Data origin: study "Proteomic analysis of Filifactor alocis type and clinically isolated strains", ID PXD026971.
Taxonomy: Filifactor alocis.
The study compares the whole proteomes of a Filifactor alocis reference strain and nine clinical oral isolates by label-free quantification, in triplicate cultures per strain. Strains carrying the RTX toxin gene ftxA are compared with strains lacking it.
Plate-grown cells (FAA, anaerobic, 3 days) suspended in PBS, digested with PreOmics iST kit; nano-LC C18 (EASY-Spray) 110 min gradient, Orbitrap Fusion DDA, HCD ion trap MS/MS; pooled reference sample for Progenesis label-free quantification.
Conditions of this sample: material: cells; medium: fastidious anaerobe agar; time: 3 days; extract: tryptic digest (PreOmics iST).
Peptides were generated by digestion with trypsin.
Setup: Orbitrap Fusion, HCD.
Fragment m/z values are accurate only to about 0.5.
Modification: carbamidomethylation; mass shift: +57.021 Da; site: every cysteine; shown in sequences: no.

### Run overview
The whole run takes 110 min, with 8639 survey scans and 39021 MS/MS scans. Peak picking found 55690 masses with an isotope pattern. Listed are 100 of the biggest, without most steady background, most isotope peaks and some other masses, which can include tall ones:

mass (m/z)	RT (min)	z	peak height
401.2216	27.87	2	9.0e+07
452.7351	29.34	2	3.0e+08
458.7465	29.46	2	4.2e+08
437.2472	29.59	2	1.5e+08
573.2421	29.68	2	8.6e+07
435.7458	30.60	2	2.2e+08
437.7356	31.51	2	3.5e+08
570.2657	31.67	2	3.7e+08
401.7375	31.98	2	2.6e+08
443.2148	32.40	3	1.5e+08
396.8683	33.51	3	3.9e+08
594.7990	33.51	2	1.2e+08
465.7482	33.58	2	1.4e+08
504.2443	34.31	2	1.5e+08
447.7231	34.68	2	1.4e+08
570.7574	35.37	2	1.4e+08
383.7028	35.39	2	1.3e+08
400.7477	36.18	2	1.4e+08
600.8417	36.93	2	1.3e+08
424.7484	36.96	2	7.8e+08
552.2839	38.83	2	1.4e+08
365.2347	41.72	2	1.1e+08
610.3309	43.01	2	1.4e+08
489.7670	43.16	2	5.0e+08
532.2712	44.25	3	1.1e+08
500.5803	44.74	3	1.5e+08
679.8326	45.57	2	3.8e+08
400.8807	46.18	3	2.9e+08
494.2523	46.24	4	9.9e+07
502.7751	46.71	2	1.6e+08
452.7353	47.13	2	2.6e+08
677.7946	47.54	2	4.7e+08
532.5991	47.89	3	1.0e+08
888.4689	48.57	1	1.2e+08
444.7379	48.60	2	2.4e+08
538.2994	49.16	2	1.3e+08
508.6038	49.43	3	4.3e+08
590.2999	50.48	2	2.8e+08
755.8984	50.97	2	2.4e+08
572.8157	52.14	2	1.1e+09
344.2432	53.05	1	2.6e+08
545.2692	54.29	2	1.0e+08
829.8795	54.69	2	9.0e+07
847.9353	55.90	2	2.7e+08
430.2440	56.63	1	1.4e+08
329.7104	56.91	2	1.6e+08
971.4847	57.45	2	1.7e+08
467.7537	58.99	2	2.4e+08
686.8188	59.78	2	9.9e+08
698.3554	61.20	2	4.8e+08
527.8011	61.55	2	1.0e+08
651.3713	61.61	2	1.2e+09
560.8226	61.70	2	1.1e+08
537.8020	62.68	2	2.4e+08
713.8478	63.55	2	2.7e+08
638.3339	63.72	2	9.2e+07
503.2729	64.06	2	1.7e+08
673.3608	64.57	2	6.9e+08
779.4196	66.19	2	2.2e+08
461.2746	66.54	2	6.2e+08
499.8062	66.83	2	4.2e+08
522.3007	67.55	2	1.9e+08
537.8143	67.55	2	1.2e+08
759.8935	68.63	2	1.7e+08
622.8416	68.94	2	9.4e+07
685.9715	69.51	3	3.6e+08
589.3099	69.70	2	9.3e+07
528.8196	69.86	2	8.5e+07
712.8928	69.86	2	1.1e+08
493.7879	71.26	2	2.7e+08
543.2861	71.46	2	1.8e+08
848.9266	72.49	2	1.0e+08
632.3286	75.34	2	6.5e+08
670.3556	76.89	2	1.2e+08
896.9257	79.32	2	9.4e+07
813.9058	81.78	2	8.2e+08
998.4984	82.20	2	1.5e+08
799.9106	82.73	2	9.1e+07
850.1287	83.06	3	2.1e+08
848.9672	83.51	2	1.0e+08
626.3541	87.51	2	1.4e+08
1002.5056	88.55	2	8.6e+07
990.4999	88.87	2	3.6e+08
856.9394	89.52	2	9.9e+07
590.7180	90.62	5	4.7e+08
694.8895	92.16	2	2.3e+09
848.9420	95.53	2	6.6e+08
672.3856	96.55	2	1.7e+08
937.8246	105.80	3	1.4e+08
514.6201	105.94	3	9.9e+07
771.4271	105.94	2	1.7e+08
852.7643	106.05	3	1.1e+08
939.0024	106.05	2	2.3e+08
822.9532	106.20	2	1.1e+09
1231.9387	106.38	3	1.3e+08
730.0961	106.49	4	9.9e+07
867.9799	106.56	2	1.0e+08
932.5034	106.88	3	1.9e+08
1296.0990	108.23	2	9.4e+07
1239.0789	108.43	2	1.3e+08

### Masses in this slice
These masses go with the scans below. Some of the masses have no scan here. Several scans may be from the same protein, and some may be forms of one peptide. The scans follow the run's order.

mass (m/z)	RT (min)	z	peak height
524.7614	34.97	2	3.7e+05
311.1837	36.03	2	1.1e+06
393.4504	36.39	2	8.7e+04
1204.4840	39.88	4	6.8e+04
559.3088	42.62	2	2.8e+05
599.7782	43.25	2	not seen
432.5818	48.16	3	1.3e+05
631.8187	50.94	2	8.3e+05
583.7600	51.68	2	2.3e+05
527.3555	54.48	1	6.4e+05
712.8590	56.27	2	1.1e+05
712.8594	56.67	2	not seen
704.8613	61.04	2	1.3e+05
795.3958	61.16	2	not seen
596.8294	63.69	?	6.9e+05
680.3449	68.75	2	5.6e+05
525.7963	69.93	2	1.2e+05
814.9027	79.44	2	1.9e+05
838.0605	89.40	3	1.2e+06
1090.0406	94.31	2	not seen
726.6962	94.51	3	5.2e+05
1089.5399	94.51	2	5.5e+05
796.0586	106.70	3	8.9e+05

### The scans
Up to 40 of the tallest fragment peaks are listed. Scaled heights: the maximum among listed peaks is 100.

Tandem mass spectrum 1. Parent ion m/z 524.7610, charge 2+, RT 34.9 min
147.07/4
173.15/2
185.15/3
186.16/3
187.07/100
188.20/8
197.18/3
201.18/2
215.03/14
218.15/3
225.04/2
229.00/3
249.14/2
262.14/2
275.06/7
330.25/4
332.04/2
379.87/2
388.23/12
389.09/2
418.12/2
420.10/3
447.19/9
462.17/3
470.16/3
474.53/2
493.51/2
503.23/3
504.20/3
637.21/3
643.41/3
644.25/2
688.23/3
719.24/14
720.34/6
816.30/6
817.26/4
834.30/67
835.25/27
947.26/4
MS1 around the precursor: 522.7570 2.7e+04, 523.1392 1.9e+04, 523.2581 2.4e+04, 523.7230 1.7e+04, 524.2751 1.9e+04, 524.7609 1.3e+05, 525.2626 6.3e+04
Potential peptides:
1. TIDSEDIGAK	confident, 99%
Ions assigned:
- y1, 147.07
- a2, 187.07
- b2-H2O, 197.18
- b2, 215.03
- y2, 218.15
- y3, 275.06
- b3, 330.25
- y4, 388.23
- y5, 503.23
- y7, 719.24
- y7 isotope, 720.34
- y8-H2O, 816.30
- y8, 834.30
- y8 isotope, 835.25

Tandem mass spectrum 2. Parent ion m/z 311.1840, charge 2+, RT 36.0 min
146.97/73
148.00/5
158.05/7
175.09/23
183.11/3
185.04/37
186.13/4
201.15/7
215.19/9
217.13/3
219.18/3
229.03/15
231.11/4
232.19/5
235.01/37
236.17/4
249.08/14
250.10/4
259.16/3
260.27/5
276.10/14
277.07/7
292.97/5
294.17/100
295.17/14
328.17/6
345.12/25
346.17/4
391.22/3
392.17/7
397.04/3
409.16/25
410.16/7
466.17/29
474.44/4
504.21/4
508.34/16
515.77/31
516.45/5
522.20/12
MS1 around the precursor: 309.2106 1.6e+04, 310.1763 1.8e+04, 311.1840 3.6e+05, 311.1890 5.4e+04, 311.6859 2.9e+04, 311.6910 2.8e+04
Potential peptides: unidentified

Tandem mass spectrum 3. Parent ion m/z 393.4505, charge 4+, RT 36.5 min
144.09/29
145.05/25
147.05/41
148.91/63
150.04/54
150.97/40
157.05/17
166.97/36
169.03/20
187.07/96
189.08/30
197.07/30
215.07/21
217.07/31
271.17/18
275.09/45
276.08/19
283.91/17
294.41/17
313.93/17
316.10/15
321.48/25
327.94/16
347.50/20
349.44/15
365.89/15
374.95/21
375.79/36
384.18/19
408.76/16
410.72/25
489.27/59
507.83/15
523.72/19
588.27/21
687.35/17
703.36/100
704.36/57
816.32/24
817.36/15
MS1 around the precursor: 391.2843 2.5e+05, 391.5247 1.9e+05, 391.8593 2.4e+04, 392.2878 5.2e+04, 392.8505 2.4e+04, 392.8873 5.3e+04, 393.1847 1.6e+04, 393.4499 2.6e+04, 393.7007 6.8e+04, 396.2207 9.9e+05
Potential peptides: not identified

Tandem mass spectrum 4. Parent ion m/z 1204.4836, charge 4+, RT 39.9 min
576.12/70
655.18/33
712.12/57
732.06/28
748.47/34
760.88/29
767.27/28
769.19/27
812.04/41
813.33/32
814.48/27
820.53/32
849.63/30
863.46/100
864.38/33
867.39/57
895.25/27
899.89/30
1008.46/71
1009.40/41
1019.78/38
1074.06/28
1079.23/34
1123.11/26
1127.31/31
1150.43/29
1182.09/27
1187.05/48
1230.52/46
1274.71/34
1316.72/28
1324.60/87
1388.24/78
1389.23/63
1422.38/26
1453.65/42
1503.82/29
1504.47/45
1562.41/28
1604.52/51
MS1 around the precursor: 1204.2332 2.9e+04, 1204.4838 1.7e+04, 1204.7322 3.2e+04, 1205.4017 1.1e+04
Potential peptides: unidentified

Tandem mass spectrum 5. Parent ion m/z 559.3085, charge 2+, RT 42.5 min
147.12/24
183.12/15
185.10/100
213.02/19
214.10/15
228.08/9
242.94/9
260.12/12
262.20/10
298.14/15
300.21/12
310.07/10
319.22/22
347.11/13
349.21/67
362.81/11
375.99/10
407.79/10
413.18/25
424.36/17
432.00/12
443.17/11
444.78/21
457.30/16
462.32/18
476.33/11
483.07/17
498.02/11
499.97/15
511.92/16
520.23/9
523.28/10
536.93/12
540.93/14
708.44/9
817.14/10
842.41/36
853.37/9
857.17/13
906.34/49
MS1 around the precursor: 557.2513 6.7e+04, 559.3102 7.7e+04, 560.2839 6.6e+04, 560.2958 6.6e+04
Potential peptides: no peptide assigned

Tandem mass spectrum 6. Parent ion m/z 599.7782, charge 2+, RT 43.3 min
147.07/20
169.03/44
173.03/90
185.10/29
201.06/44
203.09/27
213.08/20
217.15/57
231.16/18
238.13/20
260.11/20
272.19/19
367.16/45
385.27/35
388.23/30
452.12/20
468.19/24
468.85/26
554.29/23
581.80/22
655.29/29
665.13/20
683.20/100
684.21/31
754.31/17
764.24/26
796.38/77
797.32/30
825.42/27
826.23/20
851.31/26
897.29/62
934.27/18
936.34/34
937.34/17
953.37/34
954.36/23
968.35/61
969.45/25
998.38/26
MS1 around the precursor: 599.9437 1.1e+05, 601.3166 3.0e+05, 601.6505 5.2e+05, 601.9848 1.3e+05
Potential peptides:
1. ETATLEDYEK	confident, 99%
Ions assigned:
- y1, 147.07
- a2, 203.09
- b2-H2O, 213.08
- b2, 231.16
- y4, 554.29
- y5-H2O, 665.13
- y5, 683.20
- y5 isotope, 684.21
- y6, 796.38
- y6 isotope, 797.32
- y7, 897.29
- y8, 968.35
- y8 isotope, 969.45

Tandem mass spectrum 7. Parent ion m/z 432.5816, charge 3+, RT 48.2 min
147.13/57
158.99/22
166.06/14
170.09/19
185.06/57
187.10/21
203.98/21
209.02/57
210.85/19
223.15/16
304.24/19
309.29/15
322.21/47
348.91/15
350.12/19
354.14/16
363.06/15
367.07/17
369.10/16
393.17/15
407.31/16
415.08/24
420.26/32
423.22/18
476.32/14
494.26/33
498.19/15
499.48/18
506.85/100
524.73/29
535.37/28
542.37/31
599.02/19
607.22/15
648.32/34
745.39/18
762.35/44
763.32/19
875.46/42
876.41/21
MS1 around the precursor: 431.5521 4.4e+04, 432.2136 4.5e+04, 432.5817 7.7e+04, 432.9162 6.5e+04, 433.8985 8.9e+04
Potential peptides:
1. VLAHLNLDSSVK	confident, 99%
Ions assigned:
- y1, 147.13
- a2, 185.06
- y4, 420.26
- y9^2+, 506.85
- y5, 535.37
- y10^2+, 542.37
- y11^2+, 599.02
- y6 or b6, 648.32
- y7-NH3, 745.39
- y7, 762.35
- y7 isotope, 763.32
- y8, 875.46

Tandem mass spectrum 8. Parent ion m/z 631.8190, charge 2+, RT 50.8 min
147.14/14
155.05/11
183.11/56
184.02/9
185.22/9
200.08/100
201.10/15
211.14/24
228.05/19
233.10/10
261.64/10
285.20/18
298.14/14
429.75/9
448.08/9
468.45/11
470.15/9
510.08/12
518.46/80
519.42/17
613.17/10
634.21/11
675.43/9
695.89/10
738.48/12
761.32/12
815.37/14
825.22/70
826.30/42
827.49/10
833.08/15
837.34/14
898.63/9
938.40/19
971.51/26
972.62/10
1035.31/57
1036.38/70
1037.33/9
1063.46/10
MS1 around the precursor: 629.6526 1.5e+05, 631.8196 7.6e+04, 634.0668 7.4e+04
Potential peptides:
1. NLPISVESM[Oxidation]EK	fairly confident, 90%
Ions assigned:
- y1, 147.14
- a2, 200.08
- b2-NH3, 211.14
- b2, 228.05
- y4, 510.08
- y9^2+, 518.46
- y6, 738.48
- y7, 825.22
- y7 isotope, 826.30
- y8, 938.40
- y9, 1035.31

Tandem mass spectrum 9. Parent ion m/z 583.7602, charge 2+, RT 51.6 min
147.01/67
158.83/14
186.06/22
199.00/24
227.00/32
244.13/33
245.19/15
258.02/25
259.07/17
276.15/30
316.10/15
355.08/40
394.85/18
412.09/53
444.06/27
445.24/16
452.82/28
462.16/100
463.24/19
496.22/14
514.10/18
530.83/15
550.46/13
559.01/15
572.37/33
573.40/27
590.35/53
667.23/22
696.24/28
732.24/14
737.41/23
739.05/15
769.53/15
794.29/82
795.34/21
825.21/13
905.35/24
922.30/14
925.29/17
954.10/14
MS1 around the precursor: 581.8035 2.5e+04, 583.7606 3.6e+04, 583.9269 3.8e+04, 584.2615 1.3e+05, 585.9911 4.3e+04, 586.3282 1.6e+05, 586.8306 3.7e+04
Potential peptides:
1. EDQGFQWEK	confident, 99%
Ions assigned:
- y1, 147.01
- imm W, 158.83
- b2-H2O, 227.00
- y2-H2O, 258.02
- y2, 276.15
- b3-H2O, 355.08
- b4-H2O, 412.09
- y3, 462.16
- y3 isotope, 463.24
- y4, 590.35
- y5, 737.41
- y6, 794.29
- y6 isotope, 795.34
- y7-NH3, 905.35
- y7, 922.30

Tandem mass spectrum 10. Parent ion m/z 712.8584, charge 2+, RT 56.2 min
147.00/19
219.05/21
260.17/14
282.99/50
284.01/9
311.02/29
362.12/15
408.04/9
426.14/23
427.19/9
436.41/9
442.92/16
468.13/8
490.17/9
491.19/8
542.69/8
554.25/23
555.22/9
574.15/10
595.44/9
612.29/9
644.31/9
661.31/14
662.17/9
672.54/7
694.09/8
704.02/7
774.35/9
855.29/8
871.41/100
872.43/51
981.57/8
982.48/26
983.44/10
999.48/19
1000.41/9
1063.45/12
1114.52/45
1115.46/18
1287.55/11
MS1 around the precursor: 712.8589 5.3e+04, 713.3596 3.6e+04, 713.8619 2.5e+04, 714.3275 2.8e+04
Potential peptides:
1. M[Oxidation]YDQPLNSTVLK	confident, 99%
Ions assigned:
- y1, 147.00
- y2, 260.17
- a2, 282.99
- b2, 311.02
- b3-H2O, 408.04
- b3, 426.14
- b3 isotope, 427.19
- y8^2+, 436.41
- b4, 554.25
- b4 isotope, 555.22
- y6-NH3, 644.31
- y6, 661.31
- precursor-H2O^2+, 704.02
- y7, 774.35
- y8, 871.41
- y8 isotope, 872.43
- y9-H2O, 981.57
- y9-NH3, 982.48
- y9-NH3 isotope, 983.44
- y9, 999.48
- y9 isotope, 1000.41
- y10, 1114.52
- y10 isotope, 1115.46

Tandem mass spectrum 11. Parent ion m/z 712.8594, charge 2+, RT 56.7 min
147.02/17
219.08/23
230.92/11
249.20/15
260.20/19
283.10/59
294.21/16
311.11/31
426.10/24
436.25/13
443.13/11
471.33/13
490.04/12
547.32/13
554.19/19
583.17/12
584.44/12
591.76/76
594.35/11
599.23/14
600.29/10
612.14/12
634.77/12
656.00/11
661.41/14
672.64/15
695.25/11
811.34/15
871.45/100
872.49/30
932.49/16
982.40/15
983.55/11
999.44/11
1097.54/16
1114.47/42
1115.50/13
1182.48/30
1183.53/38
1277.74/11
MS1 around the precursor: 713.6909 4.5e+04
Same precursor as scan 10 and at about the same time. The peaks in common include that scan's b4, y1, y2, y6, y8, y8^2+, y9 and y10.
Potential peptides:
1. M[Oxidation]YDQPLNSTVLK	confident, 99%
Ions assigned:
- y1, 147.02
- y2, 260.20
- a2, 283.10
- b2, 311.11
- b3, 426.10
- y8^2+, 436.25
- y5, 547.32
- b4, 554.19
- y6, 661.41
- y8, 871.45
- y8 isotope, 872.49
- y9, 999.44
- y10-NH3, 1097.54
- y10, 1114.47
- y10 isotope, 1115.50
- y11, 1277.74

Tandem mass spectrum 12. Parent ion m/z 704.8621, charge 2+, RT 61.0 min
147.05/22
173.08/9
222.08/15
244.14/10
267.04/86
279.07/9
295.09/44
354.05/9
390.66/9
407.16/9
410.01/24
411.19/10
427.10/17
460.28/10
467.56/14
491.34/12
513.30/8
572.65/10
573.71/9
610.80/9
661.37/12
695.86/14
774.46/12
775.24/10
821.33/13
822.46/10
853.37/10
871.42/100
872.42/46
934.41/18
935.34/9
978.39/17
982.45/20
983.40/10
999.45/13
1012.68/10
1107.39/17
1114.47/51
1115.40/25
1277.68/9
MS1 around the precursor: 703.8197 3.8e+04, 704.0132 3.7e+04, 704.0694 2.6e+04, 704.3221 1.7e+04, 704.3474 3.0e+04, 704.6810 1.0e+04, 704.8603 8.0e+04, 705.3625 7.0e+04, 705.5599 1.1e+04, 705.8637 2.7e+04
Against scan 10, the neutral mass is about 15.99 Da lighter. The peaks in common include scan 10's y1, y6, y7, y8, y9 and y10. Shifted by that mass: scan 10's b2 to 295.09, b3 to 410.01.
Potential peptides:
1. MYDQPLNSTVLK	confident, 99%
Ions assigned:
- y1, 147.05
- a2, 267.04
- b2, 295.09
- b3, 410.01
- y4, 460.28
- y9-H2O^2+, 491.34
- y6, 661.37
- precursor-H2O^2+, 695.86
- y7, 774.46
- y8-H2O, 853.37
- y8, 871.42
- y8 isotope, 872.42
- y9-NH3, 982.45
- y9-NH3 isotope, 983.40
- y9, 999.45
- y10, 1114.47
- y10 isotope, 1115.40
- y11, 1277.68

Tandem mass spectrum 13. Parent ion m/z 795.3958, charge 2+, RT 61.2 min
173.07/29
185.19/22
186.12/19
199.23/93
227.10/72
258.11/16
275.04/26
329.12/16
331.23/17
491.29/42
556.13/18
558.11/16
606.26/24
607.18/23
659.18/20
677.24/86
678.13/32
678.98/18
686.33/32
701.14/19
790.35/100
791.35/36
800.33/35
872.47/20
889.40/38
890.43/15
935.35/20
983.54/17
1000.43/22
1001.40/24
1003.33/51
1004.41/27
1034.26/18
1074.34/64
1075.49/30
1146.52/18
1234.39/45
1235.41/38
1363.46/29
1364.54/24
Potential peptides:
1. LLECANVIADTDQK	confident, 99%
Ions assigned:
- a2, 199.23
- b2, 227.10
- y2-NH3, 258.11
- y2, 275.04
- y4, 491.29
- y5, 606.26
- y6-H2O, 659.18
- y6, 677.24
- y6 isotope, 678.13
- b6, 701.14
- y7, 790.35
- y7 isotope, 791.35
- b7, 800.33
- y8-NH3, 872.47
- y8, 889.40
- y8 isotope, 890.43
- y9, 1003.33
- y9 isotope, 1004.41
- y10, 1074.34
- y10 isotope, 1075.49
- y11, 1234.39
- y11 isotope, 1235.41
- y12, 1363.46
- y12 isotope, 1364.54

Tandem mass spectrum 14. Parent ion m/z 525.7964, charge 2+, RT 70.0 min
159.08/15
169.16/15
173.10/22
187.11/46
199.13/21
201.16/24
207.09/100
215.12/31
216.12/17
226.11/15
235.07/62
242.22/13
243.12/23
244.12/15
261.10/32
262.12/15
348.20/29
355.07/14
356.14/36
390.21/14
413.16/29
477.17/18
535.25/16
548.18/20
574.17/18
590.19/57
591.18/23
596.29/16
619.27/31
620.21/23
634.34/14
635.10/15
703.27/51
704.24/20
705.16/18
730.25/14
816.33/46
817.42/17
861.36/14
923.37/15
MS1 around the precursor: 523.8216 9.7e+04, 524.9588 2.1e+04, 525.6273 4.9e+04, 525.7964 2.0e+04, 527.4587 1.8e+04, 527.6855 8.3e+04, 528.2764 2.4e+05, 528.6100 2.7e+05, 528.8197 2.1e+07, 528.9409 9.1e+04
Potential peptides:
1. SFLISLENK	confident, 99%
Ions assigned:
- a2, 207.09
- b2, 235.07
- y2-H2O or y4-H2O^2+, 243.12
- y2, 261.10
- b3, 348.20
- y3, 390.21
- b5, 548.18
- y5, 590.19
- y5 isotope, 591.18
- y6, 703.27
- y6 isotope, 704.24
- y7, 816.33
- y7 isotope, 817.42

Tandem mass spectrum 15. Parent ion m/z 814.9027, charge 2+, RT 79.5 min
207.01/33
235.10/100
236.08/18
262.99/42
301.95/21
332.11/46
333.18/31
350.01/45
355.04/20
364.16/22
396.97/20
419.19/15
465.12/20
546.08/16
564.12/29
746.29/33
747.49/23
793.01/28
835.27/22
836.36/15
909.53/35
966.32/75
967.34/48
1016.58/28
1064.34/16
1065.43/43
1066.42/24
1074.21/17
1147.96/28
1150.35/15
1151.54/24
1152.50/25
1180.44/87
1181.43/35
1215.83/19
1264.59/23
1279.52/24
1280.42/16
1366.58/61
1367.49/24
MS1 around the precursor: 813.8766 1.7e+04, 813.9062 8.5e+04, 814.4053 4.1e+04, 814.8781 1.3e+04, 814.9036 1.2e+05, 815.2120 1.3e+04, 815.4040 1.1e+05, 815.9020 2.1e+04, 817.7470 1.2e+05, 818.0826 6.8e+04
Potential peptides:
1. VYSVDVGYGQLDWK	confident, 99%
Ions assigned:
- a2, 235.10
- b2, 262.99
- b3-H2O, 332.11
- b3, 350.01
- b5-H2O, 546.08
- b5, 564.12
- y6, 746.29
- y7, 909.53
- y8, 966.32
- y8 isotope, 967.34
- y9, 1065.43
- y9 isotope, 1066.42
- y10, 1180.44
- y11, 1279.52
- y11 isotope, 1280.42
- y12, 1366.58
- y12 isotope, 1367.49

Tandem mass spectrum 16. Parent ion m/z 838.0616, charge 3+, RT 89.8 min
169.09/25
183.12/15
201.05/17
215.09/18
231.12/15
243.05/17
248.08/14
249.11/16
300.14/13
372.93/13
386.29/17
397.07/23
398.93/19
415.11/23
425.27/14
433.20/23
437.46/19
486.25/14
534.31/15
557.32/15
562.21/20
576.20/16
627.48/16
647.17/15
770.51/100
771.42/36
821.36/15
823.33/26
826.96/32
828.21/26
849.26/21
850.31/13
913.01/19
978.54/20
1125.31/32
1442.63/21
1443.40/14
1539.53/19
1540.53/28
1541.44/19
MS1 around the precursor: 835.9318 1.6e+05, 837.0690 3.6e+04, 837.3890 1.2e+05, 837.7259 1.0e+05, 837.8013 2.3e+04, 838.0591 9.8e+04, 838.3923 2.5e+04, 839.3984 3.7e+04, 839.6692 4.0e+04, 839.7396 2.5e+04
Potential peptides: unassigned

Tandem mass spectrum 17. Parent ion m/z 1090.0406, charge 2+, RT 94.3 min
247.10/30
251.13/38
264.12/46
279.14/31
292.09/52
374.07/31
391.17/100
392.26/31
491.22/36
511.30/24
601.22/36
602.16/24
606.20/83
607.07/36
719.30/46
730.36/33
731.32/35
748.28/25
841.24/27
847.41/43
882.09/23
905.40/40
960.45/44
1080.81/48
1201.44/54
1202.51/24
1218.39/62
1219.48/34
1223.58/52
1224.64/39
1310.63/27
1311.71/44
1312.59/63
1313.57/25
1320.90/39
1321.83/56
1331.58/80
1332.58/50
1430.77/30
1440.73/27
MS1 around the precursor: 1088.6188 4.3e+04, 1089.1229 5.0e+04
Potential peptides:
1. QYVIDEVLQGQWIDENTK at M+1	confident, 99%
Ions assigned:
- a2, 264.12
- b2, 292.09
- b3-NH3, 374.07
- b3, 391.17
- b3 isotope, 392.26
- y4, 491.22
- b5-H2O, 601.22
- y5, 606.20
- y5 isotope, 607.07
- y6, 719.30
- b6-H2O, 730.36
- b6-NH3, 731.32
- b6, 748.28
- b7, 847.41
- y7, 905.40
- b8, 960.45
- precursor-H2O^2+, 1080.81
- y10, 1218.39
- y10 isotope, 1219.48
- y11, 1331.58
- y11 isotope, 1332.58
- y12, 1430.77

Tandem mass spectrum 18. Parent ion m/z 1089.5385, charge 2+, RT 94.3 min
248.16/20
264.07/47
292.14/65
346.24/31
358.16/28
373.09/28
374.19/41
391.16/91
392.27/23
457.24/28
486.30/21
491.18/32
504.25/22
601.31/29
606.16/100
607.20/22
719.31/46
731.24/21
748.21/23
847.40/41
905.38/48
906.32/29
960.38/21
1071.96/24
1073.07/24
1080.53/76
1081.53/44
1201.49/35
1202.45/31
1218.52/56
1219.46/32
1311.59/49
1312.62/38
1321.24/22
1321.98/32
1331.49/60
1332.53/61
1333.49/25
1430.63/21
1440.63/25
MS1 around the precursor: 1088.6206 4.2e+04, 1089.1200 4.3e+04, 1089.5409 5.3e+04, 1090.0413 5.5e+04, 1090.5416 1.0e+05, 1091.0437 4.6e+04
Potential peptides:
1. QYVIDEVLQGQWIDENTK	confident, 99%
Ions assigned:
- y2, 248.16
- a2, 264.07
- b2, 292.14
- b3-H2O, 373.09
- b3-NH3, 374.19
- b3, 391.16
- b3 isotope, 392.27
- b4-H2O, 486.30
- y4, 491.18
- b4, 504.25
- b5-H2O, 601.31
- y5, 606.16
- y5 isotope, 607.20
- y6, 719.31
- b6-NH3, 731.24
- b6, 748.21
- b7, 847.40
- y7, 905.38
- y7 isotope, 906.32
- b8, 960.38
- precursor-H2O^2+, 1080.53
- y10, 1218.52
- y10 isotope, 1219.46
- y11, 1331.49
- y11 isotope, 1332.53
- y12, 1430.63

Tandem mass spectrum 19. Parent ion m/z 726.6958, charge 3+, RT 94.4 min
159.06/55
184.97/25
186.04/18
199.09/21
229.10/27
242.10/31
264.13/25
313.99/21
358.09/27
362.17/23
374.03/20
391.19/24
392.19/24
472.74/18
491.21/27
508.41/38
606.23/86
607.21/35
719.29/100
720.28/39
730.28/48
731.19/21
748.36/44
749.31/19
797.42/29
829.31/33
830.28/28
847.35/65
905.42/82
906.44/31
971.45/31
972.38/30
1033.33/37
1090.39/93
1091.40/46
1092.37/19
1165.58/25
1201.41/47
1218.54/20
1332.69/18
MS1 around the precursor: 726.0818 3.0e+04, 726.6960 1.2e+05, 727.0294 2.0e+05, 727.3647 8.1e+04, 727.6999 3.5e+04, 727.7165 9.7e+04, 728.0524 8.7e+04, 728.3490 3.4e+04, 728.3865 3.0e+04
The same neutral mass as scan 18, in a different charge state and at about the same time. Shared peaks include scan 18's b3, b6, b7, y4, y5, y6, y7 and y10.
Potential peptides:
1. QYVIDEVLQGQWIDENTK	confident, 99%
Ions assigned:
- imm W, 159.06
- a2, 264.13
- y3, 362.17
- b3-NH3, 374.03
- b3, 391.19
- y4, 491.21
- y5, 606.23
- y5 isotope, 607.21
- y6, 719.29
- y6 isotope, 720.28
- b12^2+ or b6-H2O, 730.28
- b6, 748.36
- b6 isotope, 749.31
- b7, 847.35
- y7, 905.42
- y7 isotope, 906.44
- y8, 1033.33
- y9, 1090.39
- y9 isotope, 1091.40
- y10, 1218.54

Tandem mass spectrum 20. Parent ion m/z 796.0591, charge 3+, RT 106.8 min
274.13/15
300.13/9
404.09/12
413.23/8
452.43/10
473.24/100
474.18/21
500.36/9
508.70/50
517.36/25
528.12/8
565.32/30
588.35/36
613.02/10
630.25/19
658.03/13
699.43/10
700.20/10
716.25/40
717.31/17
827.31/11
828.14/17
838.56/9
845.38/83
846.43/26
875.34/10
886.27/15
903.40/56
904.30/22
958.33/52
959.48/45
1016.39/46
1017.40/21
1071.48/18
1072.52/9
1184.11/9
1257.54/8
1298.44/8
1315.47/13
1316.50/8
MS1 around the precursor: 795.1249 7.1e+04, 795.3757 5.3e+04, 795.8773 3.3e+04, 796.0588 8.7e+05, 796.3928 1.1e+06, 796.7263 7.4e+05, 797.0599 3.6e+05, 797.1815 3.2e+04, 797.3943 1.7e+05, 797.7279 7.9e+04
Potential peptides:
1. ICDQISDAILDALLEQDPNSR	confident, 99%
Ions assigned:
- b2, 274.13
- b8^2+, 452.43
- y4, 473.24
- y4 isotope, 474.18
- b9^2+, 508.70
- b10^2+, 565.32
- y5, 588.35
- b5, 630.25
- y6, 716.25
- y7, 845.38
- y7 isotope, 846.43
- a8, 875.34
- b8-NH3, 886.27
- b8, 903.40
- b8 isotope, 904.30
- y8, 958.33
- b9, 1016.39
- b9 isotope, 1017.40
- y9, 1071.48
- y9 isotope, 1072.52
- y11, 1257.54
- b12, 1315.47
- b12 isotope, 1316.50

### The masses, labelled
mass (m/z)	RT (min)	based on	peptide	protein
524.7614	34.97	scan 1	TIDSEDIGAK	RelA/SpoT domain protein (D6GU04)
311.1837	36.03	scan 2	unassigned	-
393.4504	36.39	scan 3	unassigned	-
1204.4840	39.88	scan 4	unassigned	-
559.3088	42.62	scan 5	unassigned	-
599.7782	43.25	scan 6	ETATLEDYEK	feoB
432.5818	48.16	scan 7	VLAHLNLDSSVK	feoB
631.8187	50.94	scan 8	NLPISVESM[Oxidation]EK	RelA/SpoT domain protein (D6GU04)
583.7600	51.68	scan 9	EDQGFQWEK	metK
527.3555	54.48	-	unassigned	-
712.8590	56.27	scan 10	M[Oxidation]YDQPLNSTVLK	RelA/SpoT domain protein (D6GU04)
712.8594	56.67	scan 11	M[Oxidation]YDQPLNSTVLK	RelA/SpoT domain protein (D6GU04)
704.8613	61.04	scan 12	MYDQPLNSTVLK	RelA/SpoT domain protein (D6GU04)
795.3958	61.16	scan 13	LLECANVIADTDQK	RelA/SpoT domain protein (D6GU04)
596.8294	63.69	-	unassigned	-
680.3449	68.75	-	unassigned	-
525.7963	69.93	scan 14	SFLISLENK	rrmJ
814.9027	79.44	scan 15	VYSVDVGYGQLDWK	rrmJ
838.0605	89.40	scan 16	unassigned	-
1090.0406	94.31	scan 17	QYVIDEVLQGQWIDENTK at M+1	metK
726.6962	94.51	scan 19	QYVIDEVLQGQWIDENTK	metK
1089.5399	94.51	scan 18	QYVIDEVLQGQWIDENTK	metK
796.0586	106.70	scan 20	ICDQISDAILDALLEQDPNSR	metK

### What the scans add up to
- Scans 1, 8, 10, 11, 12 and 13: 4 peptides of RelA/SpoT domain protein (HMPREF0389_01594, D6GU04). These scans cover residues 1-12, 85-95 and 190-213 of its 230 residues.
- Scans 6 and 7: 2 peptides of Ferrous iron transport protein B (feoB, D6GTF0). These scans cover residues 210-221 and 374-383 of its 795 residues.
- Scans 9, 17, 18, 19 and 20: 3 peptides of S-adenosylmethionine synthase (metK, D6GU36). These scans cover residues 18-38, 212-229 and 371-379 of its 392 residues.
- Scans 14 and 15: 2 peptides of Ribosomal RNA large subunit methyltransferase J (rrmJ, D6GSF1). These scans cover residues 75-83 and 107-120 of its 272 residues.